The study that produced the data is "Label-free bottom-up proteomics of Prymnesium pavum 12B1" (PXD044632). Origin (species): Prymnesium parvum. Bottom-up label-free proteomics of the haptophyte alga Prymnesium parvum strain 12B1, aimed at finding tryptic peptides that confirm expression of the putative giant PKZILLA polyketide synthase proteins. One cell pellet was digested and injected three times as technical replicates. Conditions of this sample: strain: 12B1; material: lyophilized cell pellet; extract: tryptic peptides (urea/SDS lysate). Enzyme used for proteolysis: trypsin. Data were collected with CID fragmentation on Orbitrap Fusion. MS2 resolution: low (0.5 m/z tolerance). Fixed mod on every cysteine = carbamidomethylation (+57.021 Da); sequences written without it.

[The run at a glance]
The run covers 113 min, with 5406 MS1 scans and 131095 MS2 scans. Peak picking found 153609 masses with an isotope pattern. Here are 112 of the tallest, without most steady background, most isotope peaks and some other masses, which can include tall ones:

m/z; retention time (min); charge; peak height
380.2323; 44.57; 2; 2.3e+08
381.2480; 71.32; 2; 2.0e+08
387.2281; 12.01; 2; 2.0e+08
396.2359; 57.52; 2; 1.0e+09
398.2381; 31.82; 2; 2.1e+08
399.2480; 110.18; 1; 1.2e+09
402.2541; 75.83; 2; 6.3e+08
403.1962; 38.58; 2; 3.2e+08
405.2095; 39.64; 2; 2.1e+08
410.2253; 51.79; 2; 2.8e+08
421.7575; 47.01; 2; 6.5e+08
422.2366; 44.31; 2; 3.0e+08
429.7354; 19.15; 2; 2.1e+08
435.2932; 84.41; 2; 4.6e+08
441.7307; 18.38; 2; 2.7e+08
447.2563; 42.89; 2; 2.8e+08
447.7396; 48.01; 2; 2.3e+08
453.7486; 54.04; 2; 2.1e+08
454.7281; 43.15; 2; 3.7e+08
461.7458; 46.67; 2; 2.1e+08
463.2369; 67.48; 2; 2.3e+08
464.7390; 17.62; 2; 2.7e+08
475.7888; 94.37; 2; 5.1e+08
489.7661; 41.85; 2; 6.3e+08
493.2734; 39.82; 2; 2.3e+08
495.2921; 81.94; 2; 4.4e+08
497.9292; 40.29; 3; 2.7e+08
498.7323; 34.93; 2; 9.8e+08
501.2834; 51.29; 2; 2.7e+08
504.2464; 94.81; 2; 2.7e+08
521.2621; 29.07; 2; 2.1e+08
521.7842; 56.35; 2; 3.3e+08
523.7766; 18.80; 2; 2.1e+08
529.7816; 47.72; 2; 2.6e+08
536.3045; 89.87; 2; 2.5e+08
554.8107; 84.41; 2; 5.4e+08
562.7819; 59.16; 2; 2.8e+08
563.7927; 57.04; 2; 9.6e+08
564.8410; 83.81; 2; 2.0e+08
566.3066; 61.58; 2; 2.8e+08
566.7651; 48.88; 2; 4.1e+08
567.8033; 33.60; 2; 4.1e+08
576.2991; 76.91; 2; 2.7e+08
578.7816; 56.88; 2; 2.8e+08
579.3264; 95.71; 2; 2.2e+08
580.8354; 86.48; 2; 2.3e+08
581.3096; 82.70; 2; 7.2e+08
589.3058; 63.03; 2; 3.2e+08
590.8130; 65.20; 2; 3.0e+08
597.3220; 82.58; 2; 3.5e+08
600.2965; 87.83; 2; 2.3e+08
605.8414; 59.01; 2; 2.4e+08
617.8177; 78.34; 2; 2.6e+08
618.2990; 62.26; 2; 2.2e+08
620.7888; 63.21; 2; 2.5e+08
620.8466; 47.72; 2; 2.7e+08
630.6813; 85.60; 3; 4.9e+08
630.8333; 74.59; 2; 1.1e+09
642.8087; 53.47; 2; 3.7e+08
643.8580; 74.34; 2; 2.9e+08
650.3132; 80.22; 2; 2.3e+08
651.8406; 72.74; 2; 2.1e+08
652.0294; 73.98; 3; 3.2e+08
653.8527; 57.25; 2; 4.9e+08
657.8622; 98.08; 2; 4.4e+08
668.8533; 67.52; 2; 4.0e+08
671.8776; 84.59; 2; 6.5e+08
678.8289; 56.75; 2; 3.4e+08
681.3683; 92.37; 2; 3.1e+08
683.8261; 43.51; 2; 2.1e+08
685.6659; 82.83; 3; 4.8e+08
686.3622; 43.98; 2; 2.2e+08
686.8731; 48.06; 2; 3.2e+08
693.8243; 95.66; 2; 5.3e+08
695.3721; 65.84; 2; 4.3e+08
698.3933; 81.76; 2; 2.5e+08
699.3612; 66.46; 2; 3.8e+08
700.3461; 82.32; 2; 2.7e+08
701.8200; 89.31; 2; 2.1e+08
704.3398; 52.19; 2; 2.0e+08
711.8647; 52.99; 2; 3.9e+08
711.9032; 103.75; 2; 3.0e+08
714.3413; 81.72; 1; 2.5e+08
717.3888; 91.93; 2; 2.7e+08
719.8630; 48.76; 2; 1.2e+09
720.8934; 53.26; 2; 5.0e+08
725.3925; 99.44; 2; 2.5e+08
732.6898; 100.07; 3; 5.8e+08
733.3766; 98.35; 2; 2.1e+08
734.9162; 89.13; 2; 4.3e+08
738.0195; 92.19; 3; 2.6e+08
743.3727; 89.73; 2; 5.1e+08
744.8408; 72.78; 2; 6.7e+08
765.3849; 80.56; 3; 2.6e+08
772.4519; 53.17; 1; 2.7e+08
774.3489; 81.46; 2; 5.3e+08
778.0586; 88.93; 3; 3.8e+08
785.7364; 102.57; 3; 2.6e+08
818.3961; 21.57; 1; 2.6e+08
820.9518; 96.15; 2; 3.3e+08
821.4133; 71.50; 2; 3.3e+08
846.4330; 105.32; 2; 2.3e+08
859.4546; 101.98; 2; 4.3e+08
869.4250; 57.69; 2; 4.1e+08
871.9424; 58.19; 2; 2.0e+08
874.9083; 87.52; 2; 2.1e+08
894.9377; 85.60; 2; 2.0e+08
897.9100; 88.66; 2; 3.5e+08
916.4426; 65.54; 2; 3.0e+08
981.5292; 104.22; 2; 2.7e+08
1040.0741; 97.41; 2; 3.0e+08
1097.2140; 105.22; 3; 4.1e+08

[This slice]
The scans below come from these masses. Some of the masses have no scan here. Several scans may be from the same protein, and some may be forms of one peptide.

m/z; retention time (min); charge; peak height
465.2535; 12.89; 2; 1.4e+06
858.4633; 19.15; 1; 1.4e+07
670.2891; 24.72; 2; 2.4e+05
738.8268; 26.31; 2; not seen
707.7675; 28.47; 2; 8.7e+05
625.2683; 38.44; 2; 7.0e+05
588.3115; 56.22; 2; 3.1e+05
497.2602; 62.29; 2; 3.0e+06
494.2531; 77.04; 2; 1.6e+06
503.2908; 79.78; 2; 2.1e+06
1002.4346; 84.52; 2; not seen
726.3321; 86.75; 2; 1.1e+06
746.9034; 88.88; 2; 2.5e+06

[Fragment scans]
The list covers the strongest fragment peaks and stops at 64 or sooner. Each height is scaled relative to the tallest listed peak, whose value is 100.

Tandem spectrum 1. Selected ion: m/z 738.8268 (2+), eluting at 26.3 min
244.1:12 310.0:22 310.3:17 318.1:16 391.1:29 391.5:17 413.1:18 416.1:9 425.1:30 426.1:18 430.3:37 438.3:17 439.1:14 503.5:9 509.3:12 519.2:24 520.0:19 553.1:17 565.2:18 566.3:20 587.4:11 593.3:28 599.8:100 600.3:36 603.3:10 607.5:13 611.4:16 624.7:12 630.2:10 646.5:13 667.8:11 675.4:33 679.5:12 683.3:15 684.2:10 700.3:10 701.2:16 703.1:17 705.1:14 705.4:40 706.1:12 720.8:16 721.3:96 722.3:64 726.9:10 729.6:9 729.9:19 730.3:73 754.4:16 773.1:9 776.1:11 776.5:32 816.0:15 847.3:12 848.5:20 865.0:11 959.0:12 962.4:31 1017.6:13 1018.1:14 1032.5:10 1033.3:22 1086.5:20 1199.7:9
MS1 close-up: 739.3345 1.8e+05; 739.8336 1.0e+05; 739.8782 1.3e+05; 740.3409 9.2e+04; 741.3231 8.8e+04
Putative IDs: {"AATEAADAADAQSER": "99%"}
Source protein: Uncharacterized protein (AB1Y20_019955, A0AB34JVI3)
What each peak is:
705.4  y6
776.5  y7
962.4  y9
391.1  y3
519.2  y4
1033.3  y10
1086.5  b12
729.9  precursor-H2O++
701.2  b8
754.4  b9-H2O
683.3  b8-H2O
847.3  y8
244.1  b3
667.8  y13++
630.2  b7

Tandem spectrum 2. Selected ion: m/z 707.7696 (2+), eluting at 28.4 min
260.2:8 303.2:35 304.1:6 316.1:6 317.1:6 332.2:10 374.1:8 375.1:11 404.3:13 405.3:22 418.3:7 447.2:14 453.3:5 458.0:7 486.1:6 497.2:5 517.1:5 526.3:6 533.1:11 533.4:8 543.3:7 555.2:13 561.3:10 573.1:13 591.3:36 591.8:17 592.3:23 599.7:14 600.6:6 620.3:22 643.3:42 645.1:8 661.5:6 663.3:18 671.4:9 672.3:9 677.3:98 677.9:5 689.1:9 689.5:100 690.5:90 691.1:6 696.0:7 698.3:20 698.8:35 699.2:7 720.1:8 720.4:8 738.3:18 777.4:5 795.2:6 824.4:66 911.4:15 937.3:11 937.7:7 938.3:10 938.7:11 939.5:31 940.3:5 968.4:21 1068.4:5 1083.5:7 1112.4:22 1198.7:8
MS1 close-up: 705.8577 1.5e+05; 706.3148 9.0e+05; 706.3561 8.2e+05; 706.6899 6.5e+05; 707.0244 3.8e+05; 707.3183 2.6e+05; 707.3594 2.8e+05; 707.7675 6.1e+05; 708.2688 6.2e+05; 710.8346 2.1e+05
Putative IDs: {"TDDDGSFGSDDQR": "99%"}
Source protein: HTH myb-type domain-containing protein (AB1Y20_007865, A0AB34IT42)
What each peak is:
677.3  y6
824.4  y7
591.3  b6
303.2  y2
698.8  precursor-H2O++
620.3  y5
1112.4  b11
968.4  y9
738.3  b7
911.4  y8
447.2  b4
599.7  y11++
332.2  b3
418.3  y3
1083.5  y10
795.2  b8
486.1  b5-H2O
777.4  b8-H2O

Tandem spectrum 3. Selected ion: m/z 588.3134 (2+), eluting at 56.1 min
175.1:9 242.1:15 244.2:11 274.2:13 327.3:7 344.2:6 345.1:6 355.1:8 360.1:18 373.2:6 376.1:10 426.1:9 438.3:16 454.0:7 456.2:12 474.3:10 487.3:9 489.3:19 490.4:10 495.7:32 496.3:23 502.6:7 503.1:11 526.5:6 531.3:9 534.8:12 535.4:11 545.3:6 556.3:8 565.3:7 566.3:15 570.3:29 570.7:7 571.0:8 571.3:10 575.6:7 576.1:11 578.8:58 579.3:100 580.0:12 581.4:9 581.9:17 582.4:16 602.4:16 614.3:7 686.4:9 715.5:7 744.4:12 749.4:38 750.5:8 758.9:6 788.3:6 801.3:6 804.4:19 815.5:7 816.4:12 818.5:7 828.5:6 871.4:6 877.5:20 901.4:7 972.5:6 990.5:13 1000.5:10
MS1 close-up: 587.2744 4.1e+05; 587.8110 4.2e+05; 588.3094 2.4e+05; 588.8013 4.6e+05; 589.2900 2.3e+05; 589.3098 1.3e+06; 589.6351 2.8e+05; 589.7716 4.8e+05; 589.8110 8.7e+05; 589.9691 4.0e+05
Putative IDs: {"LALQSCEVVR at M+1": "99%"}
Source protein: Protein xylosyltransferase (AB1Y20_004473, A0AB34IYI7)
What each peak is:
578.8  precursor-H2O++
749.4  y6
495.7  y8++
877.5  y7
274.2  y2
990.5  y8
1000.5  b9
426.1  b4
175.1  y1
531.3  y9++
750.5  y6 isotope
355.1  y3-H2O
901.4  b8
373.2  y3

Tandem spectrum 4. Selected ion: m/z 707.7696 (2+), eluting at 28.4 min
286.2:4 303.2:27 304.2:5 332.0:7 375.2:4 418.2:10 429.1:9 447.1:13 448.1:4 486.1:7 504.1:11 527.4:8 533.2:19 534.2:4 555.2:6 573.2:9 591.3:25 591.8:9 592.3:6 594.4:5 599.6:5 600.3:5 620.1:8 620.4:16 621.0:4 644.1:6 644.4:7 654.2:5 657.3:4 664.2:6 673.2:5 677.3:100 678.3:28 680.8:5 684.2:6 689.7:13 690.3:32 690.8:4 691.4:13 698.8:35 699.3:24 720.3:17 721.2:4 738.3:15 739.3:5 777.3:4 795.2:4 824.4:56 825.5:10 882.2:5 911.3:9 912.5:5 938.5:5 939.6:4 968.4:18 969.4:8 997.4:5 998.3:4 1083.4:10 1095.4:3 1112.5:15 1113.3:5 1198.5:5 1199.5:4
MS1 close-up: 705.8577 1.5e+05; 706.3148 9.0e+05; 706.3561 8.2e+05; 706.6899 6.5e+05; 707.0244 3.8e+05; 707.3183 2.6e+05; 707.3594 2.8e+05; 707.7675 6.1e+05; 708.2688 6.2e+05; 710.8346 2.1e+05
The same precursor as scan 2 and at about the same time. The peaks in common include scan 2's y2, y3, y5, y6, y7, y8, y9 and y10.
Putative IDs: {"TDDDGSFGSDDQR": "99%"}
Source protein: HTH myb-type domain-containing protein (AB1Y20_007865, A0AB34IT42)
What each peak is:
677.3  y6
824.4  y7
698.8  precursor-H2O++
678.3  y6 isotope
303.2  y2
591.3  b6
533.2  y4
968.4  y9
720.3  b7-H2O
620.4  y5
738.3  b7
1112.5  b11
447.1  b4
504.1  b5
418.2  y3
1083.4  y10
825.5  y7 isotope
573.2  b6-H2O
911.3  y8
429.1  b4-H2O
969.4  y9 isotope
486.1  b5-H2O
332.0  b3
1198.5  y11
1113.3  b11 isotope
912.5  y8 isotope
997.4  b10
882.2  b9
739.3  b7 isotope
286.2  y2-NH3
1199.5  y11 isotope
721.2  b7-H2O isotope
657.3  y12++
448.1  b4 isotope
777.3  b8-H2O
534.2  y4 isotope
795.2  b8

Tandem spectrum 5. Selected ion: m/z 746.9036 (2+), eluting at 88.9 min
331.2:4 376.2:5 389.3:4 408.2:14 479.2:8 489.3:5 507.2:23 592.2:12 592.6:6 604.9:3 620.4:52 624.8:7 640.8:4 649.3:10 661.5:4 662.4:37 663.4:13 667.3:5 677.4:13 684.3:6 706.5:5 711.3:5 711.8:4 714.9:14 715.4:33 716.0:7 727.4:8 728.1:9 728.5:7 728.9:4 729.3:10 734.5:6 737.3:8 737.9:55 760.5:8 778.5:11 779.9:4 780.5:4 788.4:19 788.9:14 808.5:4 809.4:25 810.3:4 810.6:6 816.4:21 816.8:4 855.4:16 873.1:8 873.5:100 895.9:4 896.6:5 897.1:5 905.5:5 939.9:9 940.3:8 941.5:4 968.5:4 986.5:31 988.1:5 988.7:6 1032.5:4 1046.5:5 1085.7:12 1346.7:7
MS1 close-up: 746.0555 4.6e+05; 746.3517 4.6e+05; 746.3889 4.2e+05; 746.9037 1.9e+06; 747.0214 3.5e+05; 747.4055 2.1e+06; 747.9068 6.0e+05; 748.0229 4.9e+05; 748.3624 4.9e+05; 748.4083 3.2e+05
Putative IDs: {"LMYVLGTPTQLEK": "99%"}
Source protein: Nucleotidyl transferase domain-containing protein (AB1Y20_005057, A0AB34J3K0)
What each peak is:
873.5  y8
737.9  precursor-H2O++
620.4  b5
715.4  y6
986.5  y9
507.2  b4
816.4  y7
855.4  y8-H2O
408.2  b3
677.4  b6
592.2  a5
1085.7  y10
778.5  b7
479.2  a4
760.5  b7-H2O
1346.7  b12
489.3  b4-H2O
389.3  y3
968.5  y9-H2O

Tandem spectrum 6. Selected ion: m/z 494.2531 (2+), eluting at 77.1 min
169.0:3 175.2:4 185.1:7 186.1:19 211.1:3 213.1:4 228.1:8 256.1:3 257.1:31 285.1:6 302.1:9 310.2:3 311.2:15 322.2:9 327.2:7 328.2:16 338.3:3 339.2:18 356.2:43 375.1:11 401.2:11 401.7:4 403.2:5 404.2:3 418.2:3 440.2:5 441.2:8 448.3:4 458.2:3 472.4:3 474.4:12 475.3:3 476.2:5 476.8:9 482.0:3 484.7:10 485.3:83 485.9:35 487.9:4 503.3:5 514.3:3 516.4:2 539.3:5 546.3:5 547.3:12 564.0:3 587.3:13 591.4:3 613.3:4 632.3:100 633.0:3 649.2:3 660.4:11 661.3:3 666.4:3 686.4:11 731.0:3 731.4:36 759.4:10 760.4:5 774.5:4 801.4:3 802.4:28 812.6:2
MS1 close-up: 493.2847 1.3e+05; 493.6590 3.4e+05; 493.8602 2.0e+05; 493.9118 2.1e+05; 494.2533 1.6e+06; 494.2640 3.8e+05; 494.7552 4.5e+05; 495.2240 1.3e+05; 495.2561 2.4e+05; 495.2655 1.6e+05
Putative IDs: {"ANAVFYFR": "99%"}
Source protein: Nucleotidyl transferase domain-containing protein (AB1Y20_005057, A0AB34J3K0)
What each peak is:
632.3  y4
356.2  b4
731.4  y5
257.1  b3
802.4  y6
186.1  b2
339.2  b4-NH3
328.2  a4
322.2  y2
503.3  b5
175.2  y1
666.4  b6
169.0  b2-NH3
649.2  b6-NH3

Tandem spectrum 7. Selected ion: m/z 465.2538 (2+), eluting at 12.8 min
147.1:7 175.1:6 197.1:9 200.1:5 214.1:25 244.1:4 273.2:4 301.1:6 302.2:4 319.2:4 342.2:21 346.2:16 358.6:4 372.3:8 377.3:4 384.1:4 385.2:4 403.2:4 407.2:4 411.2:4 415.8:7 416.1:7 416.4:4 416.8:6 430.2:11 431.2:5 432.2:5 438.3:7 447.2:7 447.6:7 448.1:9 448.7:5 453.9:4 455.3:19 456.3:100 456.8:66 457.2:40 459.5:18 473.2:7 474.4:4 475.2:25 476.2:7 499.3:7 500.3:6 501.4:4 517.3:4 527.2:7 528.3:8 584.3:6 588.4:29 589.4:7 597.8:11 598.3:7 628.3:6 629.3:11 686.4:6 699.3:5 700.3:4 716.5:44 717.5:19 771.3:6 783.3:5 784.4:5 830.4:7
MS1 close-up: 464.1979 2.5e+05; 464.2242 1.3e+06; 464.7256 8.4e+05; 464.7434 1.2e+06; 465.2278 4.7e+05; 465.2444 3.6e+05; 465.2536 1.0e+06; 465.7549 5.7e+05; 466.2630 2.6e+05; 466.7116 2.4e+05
Putative IDs: {"VNQIEAQK": "99%"}
Source protein: Cilia- and flagella-associated protein 53 (AB1Y20_009099, A0AB34JZE6)
What each peak is:
456.3  precursor-H2O++
716.5  y6
588.4  y5
214.1  b2
475.2  y4
342.2  b3
455.3  b4
717.5  y6 isotope
346.2  y3
197.1  b2-NH3
830.4  y7
438.3  b4-NH3
147.1  y1
476.2  y4 isotope
589.4  y5 isotope
584.3  b5

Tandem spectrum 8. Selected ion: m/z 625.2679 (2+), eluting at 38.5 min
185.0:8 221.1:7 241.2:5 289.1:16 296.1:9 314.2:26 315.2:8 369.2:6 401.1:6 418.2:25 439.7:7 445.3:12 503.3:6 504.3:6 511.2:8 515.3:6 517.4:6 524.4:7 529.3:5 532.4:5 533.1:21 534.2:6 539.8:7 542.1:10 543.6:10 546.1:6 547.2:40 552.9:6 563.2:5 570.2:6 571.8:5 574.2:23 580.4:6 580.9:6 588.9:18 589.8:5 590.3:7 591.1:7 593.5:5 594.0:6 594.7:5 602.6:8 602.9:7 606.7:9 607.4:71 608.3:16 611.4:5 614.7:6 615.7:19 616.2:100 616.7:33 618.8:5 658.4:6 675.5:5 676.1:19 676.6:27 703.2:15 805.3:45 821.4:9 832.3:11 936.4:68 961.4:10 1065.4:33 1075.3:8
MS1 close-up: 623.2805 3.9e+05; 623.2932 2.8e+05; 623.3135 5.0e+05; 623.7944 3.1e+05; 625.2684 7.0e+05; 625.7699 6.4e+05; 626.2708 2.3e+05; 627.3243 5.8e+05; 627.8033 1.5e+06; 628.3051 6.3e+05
Putative IDs: {"ALEMEEEENR": "99%"}
Source protein: Cilia- and flagella-associated protein 53 (AB1Y20_009099, A0AB34JZE6)
What each peak is:
616.2  precursor-H2O++
936.4  y7
805.3  y6
547.2  y4
1065.4  y8
314.2  b3
418.2  y3
574.2  b5
533.1  y8++
289.1  y2
703.2  b6
445.3  b4
832.3  b7
961.4  b8
296.1  b3-H2O
1075.3  b9
185.0  b2
401.1  y3-NH3
529.3  y4-H2O

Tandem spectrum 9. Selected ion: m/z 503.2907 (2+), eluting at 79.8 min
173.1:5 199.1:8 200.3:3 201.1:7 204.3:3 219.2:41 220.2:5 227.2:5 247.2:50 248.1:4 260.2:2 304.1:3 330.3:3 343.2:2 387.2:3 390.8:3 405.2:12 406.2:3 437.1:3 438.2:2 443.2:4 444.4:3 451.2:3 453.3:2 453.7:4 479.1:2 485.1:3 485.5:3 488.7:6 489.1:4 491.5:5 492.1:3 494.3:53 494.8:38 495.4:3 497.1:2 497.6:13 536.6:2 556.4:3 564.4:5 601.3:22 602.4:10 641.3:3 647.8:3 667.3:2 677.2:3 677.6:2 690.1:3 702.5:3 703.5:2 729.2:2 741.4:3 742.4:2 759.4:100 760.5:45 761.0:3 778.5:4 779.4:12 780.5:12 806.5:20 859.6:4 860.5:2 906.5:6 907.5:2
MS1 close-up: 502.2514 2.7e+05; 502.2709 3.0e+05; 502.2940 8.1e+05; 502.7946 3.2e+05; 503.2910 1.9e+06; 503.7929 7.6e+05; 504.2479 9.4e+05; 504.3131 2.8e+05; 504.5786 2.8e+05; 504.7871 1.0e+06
Putative IDs: {"VFGTPMIIK": "95%"}
Source protein: Nucleotidyl transferase domain-containing protein (AB1Y20_005057, A0AB34J3K0)
What each peak is:
759.4  y7
494.3  precursor-H2O++
247.2  b2
760.5  y7 isotope
219.2  a2
601.3  y5
405.2  b4
602.4  y5 isotope
906.5  y8
859.6  b8
741.4  y7-H2O
304.1  b3
702.5  y6
406.2  b4 isotope
387.2  b4-H2O
907.5  y8 isotope
260.2  y2
860.5  b8 isotope

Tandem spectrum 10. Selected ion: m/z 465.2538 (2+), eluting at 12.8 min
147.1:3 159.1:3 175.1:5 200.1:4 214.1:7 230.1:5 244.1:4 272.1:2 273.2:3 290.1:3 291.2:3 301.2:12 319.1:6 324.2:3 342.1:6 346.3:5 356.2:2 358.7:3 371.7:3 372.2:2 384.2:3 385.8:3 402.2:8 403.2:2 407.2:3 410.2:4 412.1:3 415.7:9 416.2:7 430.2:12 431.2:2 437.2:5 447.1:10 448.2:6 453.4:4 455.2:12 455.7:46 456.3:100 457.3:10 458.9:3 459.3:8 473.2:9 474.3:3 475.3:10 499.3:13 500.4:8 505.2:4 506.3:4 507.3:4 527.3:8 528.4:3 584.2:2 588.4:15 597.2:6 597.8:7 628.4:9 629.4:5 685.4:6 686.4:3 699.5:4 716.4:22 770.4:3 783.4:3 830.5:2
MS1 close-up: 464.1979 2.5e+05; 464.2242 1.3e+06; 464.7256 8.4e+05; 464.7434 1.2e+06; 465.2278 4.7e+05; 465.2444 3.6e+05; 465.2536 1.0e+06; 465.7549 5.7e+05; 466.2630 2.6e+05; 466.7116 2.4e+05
The same precursor as scan 7 and at about the same time. Shared peaks include scan 7's b4, b5, y1, y3, y4, y5, y6 and y7.
Putative IDs: {"VNQIEAQK": "99%"}
Source protein: Cilia- and flagella-associated protein 53 (AB1Y20_009099, A0AB34JZE6)
What each peak is:
456.3  precursor-H2O++
716.4  y6
588.4  y5
455.2  b4
475.3  y4
415.7  y7++
214.1  b2
342.1  b3
437.2  b4-H2O
346.3  y3
783.4  b7
147.1  y1
324.2  b3-H2O
584.2  b5
830.5  y7

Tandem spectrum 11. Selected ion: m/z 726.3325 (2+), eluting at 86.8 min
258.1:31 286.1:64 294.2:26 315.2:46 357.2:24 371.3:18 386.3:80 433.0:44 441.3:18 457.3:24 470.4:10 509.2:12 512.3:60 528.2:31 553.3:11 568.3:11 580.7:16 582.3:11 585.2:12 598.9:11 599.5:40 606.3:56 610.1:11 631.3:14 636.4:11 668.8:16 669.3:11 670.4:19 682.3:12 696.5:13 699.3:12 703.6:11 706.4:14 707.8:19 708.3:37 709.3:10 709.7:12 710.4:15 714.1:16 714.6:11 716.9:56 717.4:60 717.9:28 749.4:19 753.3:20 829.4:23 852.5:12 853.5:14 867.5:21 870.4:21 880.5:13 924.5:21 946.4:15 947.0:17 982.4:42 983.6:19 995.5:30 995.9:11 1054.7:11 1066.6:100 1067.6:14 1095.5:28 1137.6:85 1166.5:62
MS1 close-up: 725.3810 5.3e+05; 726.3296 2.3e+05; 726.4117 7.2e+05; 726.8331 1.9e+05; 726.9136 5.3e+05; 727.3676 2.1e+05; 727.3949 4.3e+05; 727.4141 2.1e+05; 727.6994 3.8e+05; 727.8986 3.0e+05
Putative IDs: {"WVALDNFPDCSK": "99%"}
Source protein: Nucleotidyl transferase domain-containing protein (AB1Y20_005057, A0AB34J3K0)
What each peak is:
286.1  b2
1166.5  y10
717.4  precursor-H2O++
606.3  y5
982.4  y8
258.1  a2
1095.5  y9
357.2  b3
829.4  b7-NH3
867.5  y7
753.3  y6
983.6  y8 isotope
585.2  b5
682.3  b6-NH3
509.2  y4
699.3  b6
470.4  b4

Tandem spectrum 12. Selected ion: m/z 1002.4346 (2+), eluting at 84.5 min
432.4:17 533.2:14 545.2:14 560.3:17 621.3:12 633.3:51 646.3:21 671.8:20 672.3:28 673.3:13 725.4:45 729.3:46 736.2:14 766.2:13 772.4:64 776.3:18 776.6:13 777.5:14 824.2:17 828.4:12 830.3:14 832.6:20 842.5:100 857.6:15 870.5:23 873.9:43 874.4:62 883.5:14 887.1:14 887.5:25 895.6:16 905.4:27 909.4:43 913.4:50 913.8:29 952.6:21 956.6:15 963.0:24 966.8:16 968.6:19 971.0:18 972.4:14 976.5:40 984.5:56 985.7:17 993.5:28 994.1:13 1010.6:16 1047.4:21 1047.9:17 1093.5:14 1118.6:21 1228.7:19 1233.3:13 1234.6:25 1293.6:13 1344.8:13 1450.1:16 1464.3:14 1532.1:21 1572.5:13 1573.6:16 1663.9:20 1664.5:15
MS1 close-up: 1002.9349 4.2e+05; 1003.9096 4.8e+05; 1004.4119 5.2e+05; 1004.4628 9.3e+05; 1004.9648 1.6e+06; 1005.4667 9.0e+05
Putative IDs: {"ADAPGQCADAAAECALWAR": "99%"}
Source protein: Protein xylosyltransferase (AB1Y20_004473, A0AB34IYI7)
What each peak is:
874.4  y16++
909.4  y17++
976.5  y8
672.3  a7
993.5  precursor-H2O++
905.4  y7
887.5  y7-H2O
1047.4  y9
1118.6  y10
776.3  y6
432.4  y3
966.8  y18++
545.2  y4
1233.3  y11
1572.5  b16

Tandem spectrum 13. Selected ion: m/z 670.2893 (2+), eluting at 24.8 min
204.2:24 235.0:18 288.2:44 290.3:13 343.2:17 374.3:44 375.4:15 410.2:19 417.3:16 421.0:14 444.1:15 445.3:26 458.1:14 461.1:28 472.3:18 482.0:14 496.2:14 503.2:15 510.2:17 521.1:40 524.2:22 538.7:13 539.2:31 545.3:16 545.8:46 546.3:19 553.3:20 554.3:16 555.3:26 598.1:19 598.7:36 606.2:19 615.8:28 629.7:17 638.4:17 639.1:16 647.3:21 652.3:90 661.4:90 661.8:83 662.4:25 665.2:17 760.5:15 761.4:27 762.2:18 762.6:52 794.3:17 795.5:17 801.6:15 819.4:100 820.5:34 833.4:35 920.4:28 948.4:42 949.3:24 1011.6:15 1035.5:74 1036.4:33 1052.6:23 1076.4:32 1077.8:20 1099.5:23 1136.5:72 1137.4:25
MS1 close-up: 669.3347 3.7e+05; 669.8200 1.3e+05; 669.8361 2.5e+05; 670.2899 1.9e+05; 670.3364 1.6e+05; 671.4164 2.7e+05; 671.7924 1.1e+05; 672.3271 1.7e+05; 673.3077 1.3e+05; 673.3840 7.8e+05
Putative IDs: {"SGCSEGDTTAGLGK": "99%"}
Source protein: SMP-30/Gluconolactonase/LRE-like region domain-containing protein (AB1Y20_018978, A0AB34JT13)
What each peak is:
819.4  y9
661.4  precursor-H2O++
1035.5  y11
1136.5  b12
762.6  y8
374.3  y4
948.4  y10 or b10-H2O
521.1  b5
598.7  y12++
820.5  y9 isotope
1036.4  y11 isotope
445.3  y5
1137.4  b12 isotope
204.2  y2
647.3  y7
546.3  y6
665.2  a7
794.3  b8
503.2  b5-H2O
375.4  y4 isotope

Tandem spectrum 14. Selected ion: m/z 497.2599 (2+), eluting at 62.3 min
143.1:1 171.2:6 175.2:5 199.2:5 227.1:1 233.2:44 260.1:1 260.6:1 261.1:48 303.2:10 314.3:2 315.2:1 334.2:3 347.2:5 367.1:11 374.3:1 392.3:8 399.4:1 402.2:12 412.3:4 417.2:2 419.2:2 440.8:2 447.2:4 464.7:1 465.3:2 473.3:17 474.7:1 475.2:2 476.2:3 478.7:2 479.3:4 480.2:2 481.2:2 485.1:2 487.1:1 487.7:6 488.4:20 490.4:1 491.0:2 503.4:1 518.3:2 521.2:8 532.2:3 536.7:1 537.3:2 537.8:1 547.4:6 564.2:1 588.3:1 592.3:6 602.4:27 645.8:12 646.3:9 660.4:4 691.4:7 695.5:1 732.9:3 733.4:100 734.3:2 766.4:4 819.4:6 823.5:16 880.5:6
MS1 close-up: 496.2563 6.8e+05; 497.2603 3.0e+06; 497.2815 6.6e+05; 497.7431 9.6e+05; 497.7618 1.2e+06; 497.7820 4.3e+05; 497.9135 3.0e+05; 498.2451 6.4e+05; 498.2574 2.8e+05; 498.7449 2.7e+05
Putative IDs: {"LFMEAVQR": "99%"}
Source protein: HTH myb-type domain-containing protein (AB1Y20_007865, A0AB34IT42)
What each peak is:
733.4  y6
261.1  b2
233.2  a2
602.4  y5
488.4  precursor-H2O++
473.3  y4
402.2  y3
367.1  y6++
303.2  y2
521.2  b4
392.3  b3
691.4  b6
819.4  b7
880.5  y7
592.3  b5
175.2  y1
440.8  y7++
734.3  y6 isotope

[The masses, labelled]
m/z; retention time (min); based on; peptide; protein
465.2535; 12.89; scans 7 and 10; VNQIEAQK; Cilia- and flagella-associated protein 53 (A0AB34JZE6)
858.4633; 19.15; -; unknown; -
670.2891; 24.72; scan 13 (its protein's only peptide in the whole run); SGCSEGDTTAGLGK; SMP-30/Gluconolactonase/LRE-like region domain-containing protein (A0AB34JT13) (rests on one peptide)
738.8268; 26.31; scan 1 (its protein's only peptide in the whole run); AATEAADAADAQSER; Uncharacterized protein (A0AB34JVI3) (rests on one peptide)
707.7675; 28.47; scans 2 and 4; TDDDGSFGSDDQR; HTH myb-type domain-containing protein (A0AB34IT42)
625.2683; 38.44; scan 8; ALEMEEEENR; Cilia- and flagella-associated protein 53 (A0AB34JZE6)
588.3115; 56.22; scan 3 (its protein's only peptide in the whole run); LALQSCEVVR at M+1; Protein xylosyltransferase (A0AB34IYI7) (rests on one peptide)
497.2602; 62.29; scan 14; LFMEAVQR; HTH myb-type domain-containing protein (A0AB34IT42)
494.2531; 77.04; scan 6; ANAVFYFR; Nucleotidyl transferase domain-containing protein (A0AB34J3K0)
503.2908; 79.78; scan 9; VFGTPMIIK; Nucleotidyl transferase domain-containing protein (A0AB34J3K0)
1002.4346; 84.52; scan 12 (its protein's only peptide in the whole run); ADAPGQCADAAAECALWAR; Protein xylosyltransferase (A0AB34IYI7) (rests on one peptide)
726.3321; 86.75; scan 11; WVALDNFPDCSK; Nucleotidyl transferase domain-containing protein (A0AB34J3K0)
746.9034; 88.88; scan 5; LMYVLGTPTQLEK; Nucleotidyl transferase domain-containing protein (A0AB34J3K0)

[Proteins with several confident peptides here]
- Scans 2, 4 and 14: 2 peptides of HTH myb-type domain-containing protein (AB1Y20_007865, A0AB34IT42). These scans cover residues 157-164 and 246-258 of its 280 residues.
- Scans 3 and 12: 2 peptides of Protein xylosyltransferase (AB1Y20_004473, A0AB34IYI7). These scans cover residues 96-114 and 486-495 of its 554 residues.
- Scans 5, 6, 9 and 11: 4 peptides of Nucleotidyl transferase domain-containing protein (AB1Y20_005057, A0AB34J3K0). These scans cover residues 33-41, 134-141, 237-249 and 283-294 of its 294 residues.
- Scans 7, 8 and 10: 2 peptides of Cilia- and flagella-associated protein 53 (AB1Y20_009099, A0AB34JZE6). These scans cover residues 164-173 and 403-410 of its 480 residues.